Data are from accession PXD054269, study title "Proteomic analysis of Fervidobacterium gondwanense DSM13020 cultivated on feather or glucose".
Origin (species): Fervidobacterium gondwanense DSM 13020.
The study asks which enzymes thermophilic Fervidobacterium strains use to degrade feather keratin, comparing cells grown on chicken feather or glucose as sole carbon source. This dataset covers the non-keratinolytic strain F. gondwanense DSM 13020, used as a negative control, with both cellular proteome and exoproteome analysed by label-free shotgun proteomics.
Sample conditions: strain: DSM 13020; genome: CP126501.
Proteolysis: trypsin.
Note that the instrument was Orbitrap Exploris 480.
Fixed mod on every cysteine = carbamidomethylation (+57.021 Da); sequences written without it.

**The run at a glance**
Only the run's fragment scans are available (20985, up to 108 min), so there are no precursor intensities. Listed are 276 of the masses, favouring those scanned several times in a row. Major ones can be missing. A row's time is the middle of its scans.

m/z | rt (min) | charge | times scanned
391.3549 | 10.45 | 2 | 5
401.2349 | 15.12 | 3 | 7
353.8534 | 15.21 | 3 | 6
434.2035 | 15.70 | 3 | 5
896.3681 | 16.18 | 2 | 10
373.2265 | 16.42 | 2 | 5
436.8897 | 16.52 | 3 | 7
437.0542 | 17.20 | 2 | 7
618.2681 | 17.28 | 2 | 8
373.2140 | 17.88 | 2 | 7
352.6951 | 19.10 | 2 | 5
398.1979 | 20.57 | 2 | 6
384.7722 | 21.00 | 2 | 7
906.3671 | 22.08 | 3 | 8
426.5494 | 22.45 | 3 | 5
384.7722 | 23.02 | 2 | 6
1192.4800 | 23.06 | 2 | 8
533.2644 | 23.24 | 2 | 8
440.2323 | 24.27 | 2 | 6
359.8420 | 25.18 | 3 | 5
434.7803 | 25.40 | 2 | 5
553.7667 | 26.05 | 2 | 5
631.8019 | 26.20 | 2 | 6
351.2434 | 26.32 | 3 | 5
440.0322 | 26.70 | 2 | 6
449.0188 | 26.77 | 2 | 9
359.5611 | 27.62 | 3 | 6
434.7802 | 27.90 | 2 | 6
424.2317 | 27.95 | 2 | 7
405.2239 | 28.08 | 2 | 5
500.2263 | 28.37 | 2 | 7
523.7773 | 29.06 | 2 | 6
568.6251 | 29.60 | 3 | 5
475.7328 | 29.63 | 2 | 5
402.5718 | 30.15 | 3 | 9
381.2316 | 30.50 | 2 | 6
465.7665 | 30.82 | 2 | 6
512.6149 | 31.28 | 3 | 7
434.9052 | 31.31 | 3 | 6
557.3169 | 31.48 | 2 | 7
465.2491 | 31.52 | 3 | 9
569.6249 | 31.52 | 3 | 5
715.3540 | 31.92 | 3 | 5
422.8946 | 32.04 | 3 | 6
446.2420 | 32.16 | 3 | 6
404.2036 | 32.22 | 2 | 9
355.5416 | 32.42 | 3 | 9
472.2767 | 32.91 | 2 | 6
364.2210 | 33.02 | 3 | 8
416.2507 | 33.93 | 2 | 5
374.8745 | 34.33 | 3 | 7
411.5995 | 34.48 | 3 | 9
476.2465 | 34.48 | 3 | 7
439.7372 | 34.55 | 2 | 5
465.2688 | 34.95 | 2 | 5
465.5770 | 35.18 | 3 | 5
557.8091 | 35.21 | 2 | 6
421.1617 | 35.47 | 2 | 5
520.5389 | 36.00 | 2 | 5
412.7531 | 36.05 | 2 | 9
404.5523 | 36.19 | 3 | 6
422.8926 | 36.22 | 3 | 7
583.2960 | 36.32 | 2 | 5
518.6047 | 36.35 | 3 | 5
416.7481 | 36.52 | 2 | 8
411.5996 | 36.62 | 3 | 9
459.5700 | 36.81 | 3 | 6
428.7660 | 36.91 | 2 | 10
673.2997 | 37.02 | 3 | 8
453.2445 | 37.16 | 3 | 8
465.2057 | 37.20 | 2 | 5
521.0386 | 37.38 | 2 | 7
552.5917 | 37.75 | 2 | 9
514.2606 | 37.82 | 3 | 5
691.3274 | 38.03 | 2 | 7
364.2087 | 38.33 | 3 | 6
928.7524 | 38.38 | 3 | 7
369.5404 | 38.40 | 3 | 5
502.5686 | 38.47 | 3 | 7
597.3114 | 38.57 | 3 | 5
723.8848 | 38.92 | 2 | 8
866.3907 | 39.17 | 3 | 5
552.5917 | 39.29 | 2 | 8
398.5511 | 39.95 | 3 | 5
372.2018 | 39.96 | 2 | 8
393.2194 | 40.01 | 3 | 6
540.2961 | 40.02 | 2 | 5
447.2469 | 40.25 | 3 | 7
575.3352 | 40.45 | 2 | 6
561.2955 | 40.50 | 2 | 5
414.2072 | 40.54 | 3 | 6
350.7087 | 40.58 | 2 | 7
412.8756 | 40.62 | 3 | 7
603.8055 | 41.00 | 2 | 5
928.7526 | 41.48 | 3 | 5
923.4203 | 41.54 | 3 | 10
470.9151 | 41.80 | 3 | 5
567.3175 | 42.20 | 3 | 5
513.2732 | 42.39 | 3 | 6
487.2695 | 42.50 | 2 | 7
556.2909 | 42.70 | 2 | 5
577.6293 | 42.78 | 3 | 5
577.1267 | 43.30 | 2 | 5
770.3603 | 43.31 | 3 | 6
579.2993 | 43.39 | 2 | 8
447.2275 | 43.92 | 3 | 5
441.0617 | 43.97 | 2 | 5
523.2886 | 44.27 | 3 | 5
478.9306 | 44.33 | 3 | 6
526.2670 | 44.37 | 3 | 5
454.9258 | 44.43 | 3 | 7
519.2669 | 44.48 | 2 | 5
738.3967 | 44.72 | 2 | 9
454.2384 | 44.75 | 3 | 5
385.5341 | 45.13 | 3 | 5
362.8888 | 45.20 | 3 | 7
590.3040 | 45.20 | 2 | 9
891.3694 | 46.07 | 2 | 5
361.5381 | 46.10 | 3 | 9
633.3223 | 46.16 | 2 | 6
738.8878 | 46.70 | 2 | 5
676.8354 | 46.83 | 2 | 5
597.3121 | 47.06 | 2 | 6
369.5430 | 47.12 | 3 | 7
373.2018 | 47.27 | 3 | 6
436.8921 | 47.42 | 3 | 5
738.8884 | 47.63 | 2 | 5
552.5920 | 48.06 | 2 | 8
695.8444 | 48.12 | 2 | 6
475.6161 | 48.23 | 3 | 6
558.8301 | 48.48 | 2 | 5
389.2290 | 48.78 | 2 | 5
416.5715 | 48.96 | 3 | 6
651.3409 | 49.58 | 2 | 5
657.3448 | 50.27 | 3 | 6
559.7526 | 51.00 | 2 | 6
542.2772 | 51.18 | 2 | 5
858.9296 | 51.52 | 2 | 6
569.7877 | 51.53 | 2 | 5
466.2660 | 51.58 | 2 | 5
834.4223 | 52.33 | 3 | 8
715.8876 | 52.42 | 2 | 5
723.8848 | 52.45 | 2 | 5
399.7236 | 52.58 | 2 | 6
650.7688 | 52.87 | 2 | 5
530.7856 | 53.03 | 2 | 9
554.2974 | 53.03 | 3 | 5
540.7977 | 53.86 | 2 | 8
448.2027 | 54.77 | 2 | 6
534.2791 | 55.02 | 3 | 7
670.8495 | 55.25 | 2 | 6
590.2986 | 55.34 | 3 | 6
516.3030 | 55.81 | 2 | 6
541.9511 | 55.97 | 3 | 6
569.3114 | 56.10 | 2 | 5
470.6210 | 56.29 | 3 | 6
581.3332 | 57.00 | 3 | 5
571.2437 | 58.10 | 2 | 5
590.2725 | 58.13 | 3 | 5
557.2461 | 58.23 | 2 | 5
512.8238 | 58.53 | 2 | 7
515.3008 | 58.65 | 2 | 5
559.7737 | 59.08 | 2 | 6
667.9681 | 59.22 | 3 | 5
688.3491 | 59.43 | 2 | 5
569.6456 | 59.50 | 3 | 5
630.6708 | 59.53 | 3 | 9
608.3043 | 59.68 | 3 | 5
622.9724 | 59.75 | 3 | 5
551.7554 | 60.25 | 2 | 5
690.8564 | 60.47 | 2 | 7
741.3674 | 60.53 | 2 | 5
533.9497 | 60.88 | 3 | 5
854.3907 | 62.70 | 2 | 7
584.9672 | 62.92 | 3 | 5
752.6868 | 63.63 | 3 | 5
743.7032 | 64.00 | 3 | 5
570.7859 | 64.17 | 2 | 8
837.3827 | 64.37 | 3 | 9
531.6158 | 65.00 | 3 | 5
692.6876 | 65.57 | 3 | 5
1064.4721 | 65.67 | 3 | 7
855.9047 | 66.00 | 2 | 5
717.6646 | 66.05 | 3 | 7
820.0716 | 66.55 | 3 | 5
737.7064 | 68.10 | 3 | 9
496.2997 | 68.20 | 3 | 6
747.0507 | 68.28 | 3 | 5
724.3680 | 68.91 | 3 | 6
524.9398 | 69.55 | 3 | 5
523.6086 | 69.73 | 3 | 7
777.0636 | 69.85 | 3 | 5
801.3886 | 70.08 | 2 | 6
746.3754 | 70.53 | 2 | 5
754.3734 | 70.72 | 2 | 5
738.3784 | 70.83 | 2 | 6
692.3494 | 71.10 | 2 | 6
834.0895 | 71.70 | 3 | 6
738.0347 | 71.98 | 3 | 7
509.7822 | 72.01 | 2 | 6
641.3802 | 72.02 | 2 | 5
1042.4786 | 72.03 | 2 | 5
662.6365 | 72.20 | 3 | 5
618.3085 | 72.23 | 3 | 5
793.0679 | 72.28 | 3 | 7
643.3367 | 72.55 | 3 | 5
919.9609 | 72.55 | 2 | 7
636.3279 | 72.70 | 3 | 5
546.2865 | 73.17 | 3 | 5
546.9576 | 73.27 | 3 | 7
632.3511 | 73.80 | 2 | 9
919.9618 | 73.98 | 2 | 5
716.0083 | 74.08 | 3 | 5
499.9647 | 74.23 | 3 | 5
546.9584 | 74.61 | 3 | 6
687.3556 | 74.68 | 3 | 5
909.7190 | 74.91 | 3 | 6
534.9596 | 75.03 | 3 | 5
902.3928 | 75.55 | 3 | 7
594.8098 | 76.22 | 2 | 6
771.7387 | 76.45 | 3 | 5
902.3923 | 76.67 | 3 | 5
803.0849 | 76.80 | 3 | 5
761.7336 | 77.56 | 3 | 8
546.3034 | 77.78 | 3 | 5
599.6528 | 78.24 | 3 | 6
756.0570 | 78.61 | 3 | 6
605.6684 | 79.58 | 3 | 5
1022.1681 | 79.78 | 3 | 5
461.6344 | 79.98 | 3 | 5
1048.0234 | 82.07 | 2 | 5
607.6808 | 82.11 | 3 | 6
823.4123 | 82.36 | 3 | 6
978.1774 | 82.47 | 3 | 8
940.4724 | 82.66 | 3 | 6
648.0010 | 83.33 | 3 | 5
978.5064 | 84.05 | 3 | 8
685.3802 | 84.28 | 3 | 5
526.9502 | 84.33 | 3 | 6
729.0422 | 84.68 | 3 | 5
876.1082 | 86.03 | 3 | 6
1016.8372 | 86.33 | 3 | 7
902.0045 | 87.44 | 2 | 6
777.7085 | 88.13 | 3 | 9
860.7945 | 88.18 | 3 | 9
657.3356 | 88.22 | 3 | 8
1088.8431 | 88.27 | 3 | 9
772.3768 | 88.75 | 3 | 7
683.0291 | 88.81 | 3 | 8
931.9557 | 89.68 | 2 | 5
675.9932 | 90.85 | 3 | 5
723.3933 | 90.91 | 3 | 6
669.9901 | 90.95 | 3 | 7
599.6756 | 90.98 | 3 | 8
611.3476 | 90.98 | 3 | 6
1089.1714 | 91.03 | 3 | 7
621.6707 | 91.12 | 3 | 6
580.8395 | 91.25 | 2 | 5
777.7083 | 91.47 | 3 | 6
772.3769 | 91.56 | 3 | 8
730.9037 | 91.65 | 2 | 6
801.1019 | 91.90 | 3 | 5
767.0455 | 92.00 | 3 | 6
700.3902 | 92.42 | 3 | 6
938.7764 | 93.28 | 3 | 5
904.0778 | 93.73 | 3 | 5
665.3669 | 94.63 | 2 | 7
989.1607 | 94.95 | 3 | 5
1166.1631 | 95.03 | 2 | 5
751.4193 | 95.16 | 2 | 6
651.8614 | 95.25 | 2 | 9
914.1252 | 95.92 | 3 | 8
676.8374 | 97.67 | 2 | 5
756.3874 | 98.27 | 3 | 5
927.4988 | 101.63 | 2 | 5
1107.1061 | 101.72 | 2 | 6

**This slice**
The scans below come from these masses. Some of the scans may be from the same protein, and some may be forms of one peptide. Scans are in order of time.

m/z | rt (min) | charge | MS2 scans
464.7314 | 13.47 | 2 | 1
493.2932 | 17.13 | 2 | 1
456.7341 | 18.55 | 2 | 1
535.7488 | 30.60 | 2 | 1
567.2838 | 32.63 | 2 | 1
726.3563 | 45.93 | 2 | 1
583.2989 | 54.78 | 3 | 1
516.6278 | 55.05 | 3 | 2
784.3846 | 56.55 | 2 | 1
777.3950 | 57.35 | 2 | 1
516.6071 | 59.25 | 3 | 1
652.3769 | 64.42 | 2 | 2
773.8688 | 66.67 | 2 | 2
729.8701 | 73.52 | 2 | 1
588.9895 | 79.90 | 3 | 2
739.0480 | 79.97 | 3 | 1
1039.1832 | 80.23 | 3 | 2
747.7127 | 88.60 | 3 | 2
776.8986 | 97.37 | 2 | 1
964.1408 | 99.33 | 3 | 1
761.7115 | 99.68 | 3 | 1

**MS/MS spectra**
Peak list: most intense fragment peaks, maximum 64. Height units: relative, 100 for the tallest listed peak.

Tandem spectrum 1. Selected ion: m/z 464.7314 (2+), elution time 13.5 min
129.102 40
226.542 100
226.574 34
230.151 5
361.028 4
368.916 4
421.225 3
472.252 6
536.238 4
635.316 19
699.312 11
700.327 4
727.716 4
Match: TKYDVM(ox)R 90%
From: Dipeptide epimerase (SAMN02745226_00301, A0A1M7RXP0)
Fragment assignments:
129.102 40 unknown
226.542 100 unknown
226.574 34 unknown
230.151 5 b(2)
361.028 4 unknown
368.916 4 unknown
421.225 3 y(3)
472.252 6 y(4)-CH4SO
536.238 4 unknown
635.316 19 y(5)-CH4SO
699.312 11 y(5)
700.327 4 unknown
727.716 4 unknown

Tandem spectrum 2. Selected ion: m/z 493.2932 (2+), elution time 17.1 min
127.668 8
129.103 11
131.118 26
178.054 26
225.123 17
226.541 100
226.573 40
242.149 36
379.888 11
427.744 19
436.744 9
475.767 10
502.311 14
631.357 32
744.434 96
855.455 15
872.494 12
Match: LQLEAQKR 99%
From: Pyrophosphate--fructose 6-phosphate 1-phosphotransferase (pfp, A0A1M7T957)
Fragment assignments:
127.668 8 unknown
129.103 11 unknown
131.118 26 unknown
178.054 26 unknown
225.123 17 b(2)-NH3
226.541 100 unknown
226.573 40 unknown
242.149 36 b(2)
379.888 11 unknown
427.744 19 y(7)-H2O++
436.744 9 y(7)++
475.767 10 unknown
502.311 14 y(4)
631.357 32 y(5)
744.434 96 y(6)
855.455 15 y(7)-NH3
872.494 12 y(7)

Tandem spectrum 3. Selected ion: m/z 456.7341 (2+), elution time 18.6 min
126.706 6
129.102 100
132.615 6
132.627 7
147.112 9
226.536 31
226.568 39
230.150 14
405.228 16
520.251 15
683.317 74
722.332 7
Compared with scan 1, this peptide measures about 15.99 Da lighter. The peaks in common include that scan's b(2). Moved by the same mass: that scan's y(3) to 405.228, y(5) to 683.317.
Match: TKYDVMR 95%
From: Dipeptide epimerase (SAMN02745226_00301, A0A1M7RXP0)
Fragment assignments:
126.706 6 unknown
129.102 100 unknown
132.615 6 unknown
132.627 7 unknown
147.112 9 unknown
226.536 31 unknown
226.568 39 unknown
230.150 14 b(2)
405.228 16 y(3)
520.251 15 y(4)
683.317 74 y(5)
722.332 7 unknown

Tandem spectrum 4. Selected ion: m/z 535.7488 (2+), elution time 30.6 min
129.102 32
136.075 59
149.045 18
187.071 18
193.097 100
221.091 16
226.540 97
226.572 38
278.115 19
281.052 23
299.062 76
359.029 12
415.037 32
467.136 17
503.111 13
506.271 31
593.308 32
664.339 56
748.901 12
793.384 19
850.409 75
Match: GYGEASPSFR 99%
From: Dipeptide epimerase (SAMN02745226_00301, A0A1M7RXP0)
Fragment assignments:
129.102 32 unknown
136.075 59 imm Y
149.045 18 unknown
187.071 18 internal GE
193.097 100 a(2)
221.091 16 b(2)
226.540 97 unknown
226.572 38 unknown
278.115 19 b(3)
281.052 23 unknown
299.062 76 unknown
359.029 12 unknown
415.037 32 unknown
467.136 17 unknown
503.111 13 unknown
506.271 31 y(4)
593.308 32 y(5)
664.339 56 y(6)
748.901 12 unknown
793.384 19 y(7)
850.409 75 y(8)

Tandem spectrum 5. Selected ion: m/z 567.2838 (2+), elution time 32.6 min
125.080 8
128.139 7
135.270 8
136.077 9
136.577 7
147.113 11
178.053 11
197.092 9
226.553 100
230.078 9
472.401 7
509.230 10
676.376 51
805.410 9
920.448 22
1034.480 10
Match: VNDEPYQIR 95%
From: Pyrophosphate--fructose 6-phosphate 1-phosphotransferase (pfp, A0A1M7T957)
Fragment assignments:
125.080 8 unknown
128.139 7 unknown
135.270 8 unknown
136.077 9 imm Y
136.577 7 unknown
147.113 11 unknown
178.053 11 unknown
197.092 9 b(2)-NH3
226.553 100 unknown
230.078 9 internal ND
472.401 7 unknown
509.230 10 y(8)-NH3++
676.376 51 y(5)
805.410 9 y(6)
920.448 22 y(7)
1034.480 10 y(8)

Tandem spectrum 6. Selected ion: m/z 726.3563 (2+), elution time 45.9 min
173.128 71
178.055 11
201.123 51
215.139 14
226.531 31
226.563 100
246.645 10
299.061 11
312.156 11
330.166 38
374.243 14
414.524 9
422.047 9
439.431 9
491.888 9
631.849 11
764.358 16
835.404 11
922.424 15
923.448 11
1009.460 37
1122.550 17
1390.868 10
Match: SLEISSATCEINK 99%
From: Uncharacterized protein (SAMN02745226_00741, A0A1M7SCH4)
Fragment assignments:
173.128 71 a(2)
178.055 11 unknown
201.123 51 b(2)
215.139 14 unknown
226.531 31 unknown
226.563 100 unknown
246.645 10 unknown
299.061 11 unknown
312.156 11 b(3)-H2O
330.166 38 b(3)
374.243 14 y(3)
414.524 9 unknown
422.047 9 unknown
439.431 9 unknown
491.888 9 unknown
631.849 11 unknown
764.358 16 y(6)
835.404 11 y(7)
922.424 15 y(8)
923.448 11 unknown
1009.460 37 y(9)
1122.550 17 y(10)
1390.868 10 unknown

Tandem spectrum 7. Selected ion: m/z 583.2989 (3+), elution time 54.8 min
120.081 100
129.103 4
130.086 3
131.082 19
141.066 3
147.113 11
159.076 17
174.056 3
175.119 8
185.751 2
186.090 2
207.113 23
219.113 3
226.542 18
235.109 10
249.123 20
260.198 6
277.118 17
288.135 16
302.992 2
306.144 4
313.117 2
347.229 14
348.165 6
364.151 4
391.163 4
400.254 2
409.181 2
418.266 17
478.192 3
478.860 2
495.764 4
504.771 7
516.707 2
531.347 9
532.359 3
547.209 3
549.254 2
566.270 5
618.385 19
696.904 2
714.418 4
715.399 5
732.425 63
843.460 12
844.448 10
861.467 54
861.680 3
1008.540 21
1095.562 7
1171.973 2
Match: no confident match

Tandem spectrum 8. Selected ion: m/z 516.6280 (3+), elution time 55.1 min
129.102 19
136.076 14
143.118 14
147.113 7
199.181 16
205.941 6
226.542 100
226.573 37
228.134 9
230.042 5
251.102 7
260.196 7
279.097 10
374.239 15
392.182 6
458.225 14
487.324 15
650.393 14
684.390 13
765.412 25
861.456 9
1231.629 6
Match: LIKEEAVDYINIK 99%
From: Dipeptide epimerase (SAMN02745226_00301, A0A1M7RXP0)
Fragment assignments:
129.102 19 y(1)-H2O
136.076 14 imm Y
143.118 14 unknown
147.113 7 y(1)
199.181 16 a(2)
205.941 6 unknown
226.542 100 unknown
226.573 37 unknown
228.134 9 unknown
230.042 5 unknown
251.102 7 unknown
260.196 7 y(2)
279.097 10 unknown
374.239 15 y(3)
392.182 6 internal DYI
458.225 14 internal KEEA
487.324 15 y(4)
650.393 14 unknown
684.390 13 b(6)
765.412 25 y(6)
861.456 9 unknown
1231.629 6 unknown

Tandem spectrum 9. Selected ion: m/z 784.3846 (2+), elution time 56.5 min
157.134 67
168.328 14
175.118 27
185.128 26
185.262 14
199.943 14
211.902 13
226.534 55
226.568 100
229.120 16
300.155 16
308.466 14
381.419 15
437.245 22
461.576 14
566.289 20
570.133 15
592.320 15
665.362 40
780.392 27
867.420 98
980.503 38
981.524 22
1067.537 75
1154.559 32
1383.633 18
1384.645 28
Match: ALDNSSISDVEYVR 99%
From: Putative aminopeptidase FrvX (SAMN02745226_00621, A0A1M7S7D6)
Fragment assignments:
157.134 67 a(2)
168.328 14 unknown
175.118 27 y(1)
185.128 26 b(2)
185.262 14 unknown
199.943 14 unknown
211.902 13 unknown
226.534 55 unknown
226.568 100 unknown
229.120 16 internal LD
300.155 16 b(3)
308.466 14 unknown
381.419 15 unknown
437.245 22 y(3)
461.576 14 unknown
566.289 20 y(4)
570.133 15 unknown
592.320 15 unknown
665.362 40 y(5)
780.392 27 y(6)
867.420 98 y(7)
980.503 38 y(8)
981.524 22 unknown
1067.537 75 y(9)
1154.559 32 y(10)
1383.633 18 y(12)
1384.645 28 y(12) isotope

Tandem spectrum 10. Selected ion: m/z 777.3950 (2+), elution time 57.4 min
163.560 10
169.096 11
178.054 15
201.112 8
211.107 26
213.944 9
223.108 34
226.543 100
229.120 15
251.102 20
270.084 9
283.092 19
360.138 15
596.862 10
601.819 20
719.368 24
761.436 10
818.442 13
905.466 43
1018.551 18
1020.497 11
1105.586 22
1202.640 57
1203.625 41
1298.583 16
Match: SYTPSLSVSQDITR 99%
From: Uncharacterized protein (SAMN02745226_00741, A0A1M7SCH4)
Fragment assignments:
163.560 10 unknown
169.096 11 unknown
178.054 15 unknown
201.112 8 unknown
211.107 26 unknown
213.944 9 unknown
223.108 34 a(2)
226.543 100 unknown
229.120 15 internal DI
251.102 20 b(2)
270.084 9 unknown
283.092 19 unknown
360.138 15 unknown
596.862 10 unknown
601.819 20 y(11)++
719.368 24 y(6)
761.436 10 unknown
818.442 13 y(7)
905.466 43 y(8)
1018.551 18 y(9)
1020.497 11 unknown
1105.586 22 y(10)
1202.640 57 y(11)
1203.625 41 unknown
1298.583 16 unknown

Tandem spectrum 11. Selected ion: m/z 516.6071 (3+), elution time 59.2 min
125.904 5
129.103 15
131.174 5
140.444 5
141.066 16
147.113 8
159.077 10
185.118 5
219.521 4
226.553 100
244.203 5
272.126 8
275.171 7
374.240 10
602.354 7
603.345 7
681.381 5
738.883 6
Match: ADGVNFDKVIDVGAK 90%
From: Putative aminopeptidase FrvX (SAMN02745226_00621, A0A1M7S7D6)
Fragment assignments:
125.904 5 unknown
129.103 15 y(1)-H2O
131.174 5 unknown
140.444 5 unknown
141.066 16 unknown
147.113 8 y(1)
159.077 10 a(2)
185.118 5 unknown
219.521 4 unknown
226.553 100 unknown
244.203 5 unknown
272.126 8 internal DGV
275.171 7 y(3)
374.240 10 y(4)
602.354 7 y(6)
603.345 7 unknown
681.381 5 y(13)++
738.883 6 y(14)++

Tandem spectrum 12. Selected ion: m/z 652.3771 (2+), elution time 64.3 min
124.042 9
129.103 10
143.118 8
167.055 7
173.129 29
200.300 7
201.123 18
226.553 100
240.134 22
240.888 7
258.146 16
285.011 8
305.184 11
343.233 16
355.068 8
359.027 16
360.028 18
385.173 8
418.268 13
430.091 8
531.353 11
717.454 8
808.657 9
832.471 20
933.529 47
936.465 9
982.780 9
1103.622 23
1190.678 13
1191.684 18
Match: ISGITN(deam)SVILGTK 99%
From: Uncharacterized protein (SAMN02745226_00741, A0A1M7SCH4)
Fragment assignments:
124.042 9 unknown
129.103 10 y(1)-H2O
143.118 8 unknown
167.055 7 unknown
173.129 29 a(2)
200.300 7 unknown
201.123 18 b(2)
226.553 100 unknown
240.134 22 b(3)-H2O
240.888 7 unknown
258.146 16 b(3)
285.011 8 unknown
305.184 11 y(3)
343.233 16 unknown
355.068 8 unknown
359.027 16 unknown
360.028 18 unknown
385.173 8 unknown
418.268 13 y(4)
430.091 8 unknown
531.353 11 y(5)
717.454 8 y(7)
808.657 9 unknown
832.471 20 y(8)
933.529 47 y(9)
936.465 9 unknown
982.780 9 unknown
1103.622 23 unknown
1190.678 13 y(12)
1191.684 18 y(12) isotope

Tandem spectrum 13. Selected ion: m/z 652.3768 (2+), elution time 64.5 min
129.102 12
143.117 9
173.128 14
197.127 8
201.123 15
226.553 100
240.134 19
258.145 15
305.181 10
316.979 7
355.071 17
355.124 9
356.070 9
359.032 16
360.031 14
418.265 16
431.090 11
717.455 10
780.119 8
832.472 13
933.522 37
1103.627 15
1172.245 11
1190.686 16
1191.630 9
The same precursor as scan 12 and at about the same time. The peaks in common include scan 12's b(2), b(3), y(3), y(4), y(7), y(8) and y(9).
Match: ISGITN(deam)SVILGTK 98%
From: Uncharacterized protein (SAMN02745226_00741, A0A1M7SCH4)
Fragment assignments:
129.102 12 y(1)-H2O
143.117 9 unknown
173.128 14 a(2)
197.127 8 unknown
201.123 15 b(2)
226.553 100 unknown
240.134 19 b(3)-H2O
258.145 15 b(3)
305.181 10 y(3)
316.979 7 unknown
355.071 17 unknown
355.124 9 unknown
356.070 9 unknown
359.032 16 unknown
360.031 14 unknown
418.265 16 y(4)
431.090 11 unknown
717.455 10 y(7)
780.119 8 unknown
832.472 13 y(8)
933.522 37 y(9)
1103.627 15 y(11)
1172.245 11 unknown
1190.686 16 unknown
1191.630 9 unknown

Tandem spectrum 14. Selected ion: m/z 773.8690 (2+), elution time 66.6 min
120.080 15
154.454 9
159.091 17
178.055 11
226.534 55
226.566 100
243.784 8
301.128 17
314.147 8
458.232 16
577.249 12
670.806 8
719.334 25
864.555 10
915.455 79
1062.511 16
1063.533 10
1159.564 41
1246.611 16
Match: WNSPFPVAADESAR 90%
From: Dipeptide epimerase (SAMN02745226_00301, A0A1M7RXP0)
Fragment assignments:
120.080 15 imm F
154.454 9 unknown
159.091 17 imm W
178.055 11 unknown
226.534 55 unknown
226.566 100 unknown
243.784 8 unknown
301.128 17 b(2)
314.147 8 unknown
458.232 16 y(9)++
577.249 12 y(5)
670.806 8 unknown
719.334 25 y(7)
864.555 10 unknown
915.455 79 y(9)
1062.511 16 y(10)
1063.533 10 unknown
1159.564 41 y(11)
1246.611 16 y(12)

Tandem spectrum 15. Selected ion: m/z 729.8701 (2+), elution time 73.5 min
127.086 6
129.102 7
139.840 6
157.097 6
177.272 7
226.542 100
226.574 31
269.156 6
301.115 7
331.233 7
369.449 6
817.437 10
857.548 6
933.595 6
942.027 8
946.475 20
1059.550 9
Match: VGENLEEDIEAIK 90%
From: Dipeptide epimerase (SAMN02745226_00301, A0A1M7RXP0)
Fragment assignments:
127.086 6 unknown
129.102 7 a(2)
139.840 6 unknown
157.097 6 b(2)
177.272 7 unknown
226.542 100 unknown
226.574 31 unknown
269.156 6 unknown
301.115 7 internal GEN
331.233 7 y(3)
369.449 6 unknown
817.437 10 y(7)
857.548 6 unknown
933.595 6 unknown
942.027 8 unknown
946.475 20 y(8)
1059.550 9 y(9)

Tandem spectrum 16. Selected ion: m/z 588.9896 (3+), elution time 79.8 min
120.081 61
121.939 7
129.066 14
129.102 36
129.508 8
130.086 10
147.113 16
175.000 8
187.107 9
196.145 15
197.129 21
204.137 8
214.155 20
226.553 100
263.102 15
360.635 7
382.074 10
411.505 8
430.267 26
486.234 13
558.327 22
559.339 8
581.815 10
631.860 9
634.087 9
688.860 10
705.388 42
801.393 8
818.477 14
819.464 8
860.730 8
Match: QIFDVTDKLFGAPSVK 90%
From: Dipeptide epimerase (SAMN02745226_00301, A0A1M7RXP0)
Fragment assignments:
120.081 61 imm F
121.939 7 unknown
129.066 14 internal GA
129.102 36 y(1)-H2O
129.508 8 unknown
130.086 10 y(1)-NH3
147.113 16 y(1)
175.000 8 unknown
187.107 9 internal SV
196.145 15 unknown
197.129 21 unknown
204.137 8 unknown
214.155 20 a(2)
226.553 100 unknown
263.102 15 internal FD
360.635 7 unknown
382.074 10 unknown
411.505 8 unknown
430.267 26 y(4)
486.234 13 b(4)-H2O
558.327 22 y(6)
559.339 8 unknown
581.815 10 unknown
631.860 9 unknown
634.087 9 unknown
688.860 10 unknown
705.388 42 y(7)
801.393 8 unknown
818.477 14 y(8)
819.464 8 unknown
860.730 8 unknown

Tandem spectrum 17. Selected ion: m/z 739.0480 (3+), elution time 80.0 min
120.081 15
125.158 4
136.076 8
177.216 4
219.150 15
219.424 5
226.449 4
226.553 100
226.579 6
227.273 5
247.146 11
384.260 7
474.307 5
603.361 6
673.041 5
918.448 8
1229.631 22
Match: FVYIDGKYPTIDAEEVLSR 60%
From: 5-methylthioadenosine/S-adenosylhomocysteine deaminase (SAMN02745226_00708, A0A1M7SBJ2), if the peptide is right
Fragment assignments:
120.081 15 imm F
125.158 4 unknown
136.076 8 imm Y
177.216 4 unknown
219.150 15 a(2)
219.424 5 unknown
226.449 4 unknown
226.553 100 unknown
226.579 6 unknown
227.273 5 unknown
247.146 11 b(2)
384.260 7 unknown
474.307 5 y(4)
603.361 6 unknown
673.041 5 unknown
918.448 8 y(8)
1229.631 22 y(11)

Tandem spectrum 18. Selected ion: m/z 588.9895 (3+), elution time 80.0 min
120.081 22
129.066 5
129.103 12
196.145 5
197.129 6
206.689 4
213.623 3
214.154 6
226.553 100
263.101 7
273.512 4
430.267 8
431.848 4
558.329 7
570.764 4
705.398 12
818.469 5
The same precursor as scan 16 and at about the same time. Recurring here: scan 16's y(4), y(6), y(7) and y(8).
Match: QIFDVTDKLFGAPSVK 90%
From: Dipeptide epimerase (SAMN02745226_00301, A0A1M7RXP0)
Fragment assignments:
120.081 22 imm F
129.066 5 unknown
129.103 12 y(1)-H2O
196.145 5 unknown
197.129 6 unknown
206.689 4 unknown
213.623 3 unknown
214.154 6 a(2)
226.553 100 unknown
263.101 7 unknown
273.512 4 unknown
430.267 8 y(4)
431.848 4 unknown
558.329 7 y(6)
570.764 4 unknown
705.398 12 y(7)
818.469 5 y(8)

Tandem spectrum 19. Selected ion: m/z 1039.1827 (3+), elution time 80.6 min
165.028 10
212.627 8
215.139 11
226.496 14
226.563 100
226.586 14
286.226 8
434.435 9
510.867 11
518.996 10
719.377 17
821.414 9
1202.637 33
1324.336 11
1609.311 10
Match: ITLSPDDDKLVYSDSYTPSLSVSQDITR 60%
From: Uncharacterized protein (SAMN02745226_00741, A0A1M7SCH4), if the peptide is right
Fragment assignments:
165.028 10 unknown
212.627 8 unknown
215.139 11 b(2)
226.496 14 unknown
226.563 100 unknown
226.586 14 unknown
286.226 8 unknown
434.435 9 unknown
510.867 11 unknown
518.996 10 unknown
719.377 17 y(6)
821.414 9 unknown
1202.637 33 y(11)
1324.336 11 unknown
1609.311 10 unknown

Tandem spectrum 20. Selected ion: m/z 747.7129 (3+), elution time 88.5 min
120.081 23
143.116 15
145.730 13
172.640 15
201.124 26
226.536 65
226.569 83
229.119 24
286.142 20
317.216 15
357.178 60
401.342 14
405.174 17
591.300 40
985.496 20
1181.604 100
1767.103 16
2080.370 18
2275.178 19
Match: AGIDISVFEQPVGMHDIDGLK 60%
From: Dipeptide epimerase (SAMN02745226_00301, A0A1M7RXP0), if the peptide is right
Fragment assignments:
120.081 23 imm F
143.116 15 unknown
145.730 13 unknown
172.640 15 unknown
201.124 26 internal IS
226.536 65 unknown
226.569 83 unknown
229.119 24 internal ID
286.142 20 internal GID
317.216 15 y(3)
357.178 60 b(4)
401.342 14 unknown
405.174 17 unknown
591.300 40 y(11)++
985.496 20 y(9)
1181.604 100 y(11)
1767.103 16 unknown
2080.370 18 unknown
2275.178 19 unknown

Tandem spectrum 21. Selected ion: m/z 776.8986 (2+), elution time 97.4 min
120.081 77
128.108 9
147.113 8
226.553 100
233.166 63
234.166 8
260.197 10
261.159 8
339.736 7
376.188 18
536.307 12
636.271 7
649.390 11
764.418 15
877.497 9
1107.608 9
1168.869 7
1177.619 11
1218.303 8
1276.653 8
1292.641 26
Match: FLDANDLDIEFLK 99%
From: Pyrophosphate--fructose 6-phosphate 1-phosphotransferase (pfp, A0A1M7T957)
Fragment assignments:
120.081 77 imm F
128.108 9 unknown
147.113 8 y(1)
226.553 100 unknown
233.166 63 a(2)
234.166 8 unknown
260.197 10 y(2)
261.159 8 b(2)
339.736 7 unknown
376.188 18 b(3)
536.307 12 y(4)
636.271 7 unknown
649.390 11 y(5)
764.418 15 y(6)
877.497 9 y(7)
1107.608 9 unknown
1168.869 7 unknown
1177.619 11 y(10)
1218.303 8 unknown
1276.653 8 unknown
1292.641 26 y(11)

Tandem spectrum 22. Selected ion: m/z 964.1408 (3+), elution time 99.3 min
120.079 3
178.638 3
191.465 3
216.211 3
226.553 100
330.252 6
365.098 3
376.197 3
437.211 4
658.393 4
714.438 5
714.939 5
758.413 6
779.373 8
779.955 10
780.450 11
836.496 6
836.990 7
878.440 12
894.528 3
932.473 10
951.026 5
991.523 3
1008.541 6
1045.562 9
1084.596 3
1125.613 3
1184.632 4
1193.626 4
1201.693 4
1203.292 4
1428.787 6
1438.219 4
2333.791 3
Match: not identified

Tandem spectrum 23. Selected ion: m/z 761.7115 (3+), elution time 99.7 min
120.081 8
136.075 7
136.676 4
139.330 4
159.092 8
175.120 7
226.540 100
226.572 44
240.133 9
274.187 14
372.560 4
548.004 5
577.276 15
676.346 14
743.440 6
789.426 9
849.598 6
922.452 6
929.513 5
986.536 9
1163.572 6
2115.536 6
Match: VSALMGFESVVNEMIVGMDVR 90%
From: Dipeptide epimerase (SAMN02745226_00301, A0A1M7RXP0)
Fragment assignments:
120.081 8 imm F
136.075 7 unknown
136.676 4 unknown
139.330 4 unknown
159.092 8 unknown
175.120 7 y(1)
226.540 100 unknown
226.572 44 unknown
240.133 9 b(3)-H2O
274.187 14 y(2)
372.560 4 unknown
548.004 5 unknown
577.276 15 y(5)
676.346 14 y(6)
743.440 6 unknown
789.426 9 y(7)
849.598 6 unknown
922.452 6 b(9)
929.513 5 unknown
986.536 9 unknown
1163.572 6 y(10)
2115.536 6 unknown

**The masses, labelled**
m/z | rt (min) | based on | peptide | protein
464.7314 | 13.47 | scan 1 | TKYDVM(ox)R | Dipeptide epimerase (A0A1M7RXP0)
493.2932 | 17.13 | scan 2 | LQLEAQKR | pfp
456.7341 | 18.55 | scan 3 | TKYDVMR | Dipeptide epimerase (A0A1M7RXP0)
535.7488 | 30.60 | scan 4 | GYGEASPSFR | Dipeptide epimerase (A0A1M7RXP0)
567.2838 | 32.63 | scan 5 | VNDEPYQIR | pfp
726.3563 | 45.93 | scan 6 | SLEISSATCEINK | Uncharacterized protein (A0A1M7SCH4)
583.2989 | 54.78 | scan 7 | unassigned | -
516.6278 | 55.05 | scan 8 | LIKEEAVDYINIK | Dipeptide epimerase (A0A1M7RXP0)
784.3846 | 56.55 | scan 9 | ALDNSSISDVEYVR | Putative aminopeptidase FrvX (A0A1M7S7D6)
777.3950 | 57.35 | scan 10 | SYTPSLSVSQDITR | Uncharacterized protein (A0A1M7SCH4)
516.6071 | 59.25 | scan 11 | ADGVNFDKVIDVGAK | Putative aminopeptidase FrvX (A0A1M7S7D6)
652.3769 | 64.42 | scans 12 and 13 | ISGITN(deam)SVILGTK | Uncharacterized protein (A0A1M7SCH4)
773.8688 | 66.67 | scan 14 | WNSPFPVAADESAR | Dipeptide epimerase (A0A1M7RXP0)
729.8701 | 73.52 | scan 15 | VGENLEEDIEAIK | Dipeptide epimerase (A0A1M7RXP0)
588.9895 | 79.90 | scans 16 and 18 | QIFDVTDKLFGAPSVK | Dipeptide epimerase (A0A1M7RXP0)
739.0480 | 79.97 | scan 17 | FVYIDGKYPTIDAEEVLSR (uncertain) | 5-methylthioadenosine/S-adenosylhomocysteine deaminase (A0A1M7SBJ2), if the peptide is right
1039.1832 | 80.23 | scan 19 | ITLSPDDDKLVYSDSYTPSLSVSQDITR (uncertain) | Uncharacterized protein (A0A1M7SCH4), if the peptide is right
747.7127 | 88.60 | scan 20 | AGIDISVFEQPVGMHDIDGLK (uncertain) | Dipeptide epimerase (A0A1M7RXP0), if the peptide is right
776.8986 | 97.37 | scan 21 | FLDANDLDIEFLK | pfp
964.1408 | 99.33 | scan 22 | unassigned | -
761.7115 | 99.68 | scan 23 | VSALMGFESVVNEMIVGMDVR | Dipeptide epimerase (A0A1M7RXP0)

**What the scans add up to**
- Scans 1, 3, 4, 8, 14, 15, 16, 18 and 23: 7 peptides of Dipeptide epimerase (SAMN02745226_00301, A0A1M7RXP0). These scans cover residues 45-54, 60-80, 84-99, 162-174 and 232-265 of its 342 residues. Scan 20 may belong here too.
- Scans 2, 5 and 21: 3 peptides of Pyrophosphate--fructose 6-phosphate 1-phosphotransferase (pfp, A0A1M7T957). These scans cover residues 48-60, 110-117 and 325-333 of its 392 residues.
- Scans 6, 10, 12 and 13: 3 peptides of Uncharacterized protein (SAMN02745226_00741, A0A1M7SCH4). These scans cover residues 72-98 and 120-132 of its 198 residues. Scan 19 may belong here too.
- Scans 9 and 11: 2 peptides of Putative aminopeptidase FrvX (SAMN02745226_00621, A0A1M7S7D6). These scans cover residues 132-146 and 256-269 of its 339 residues.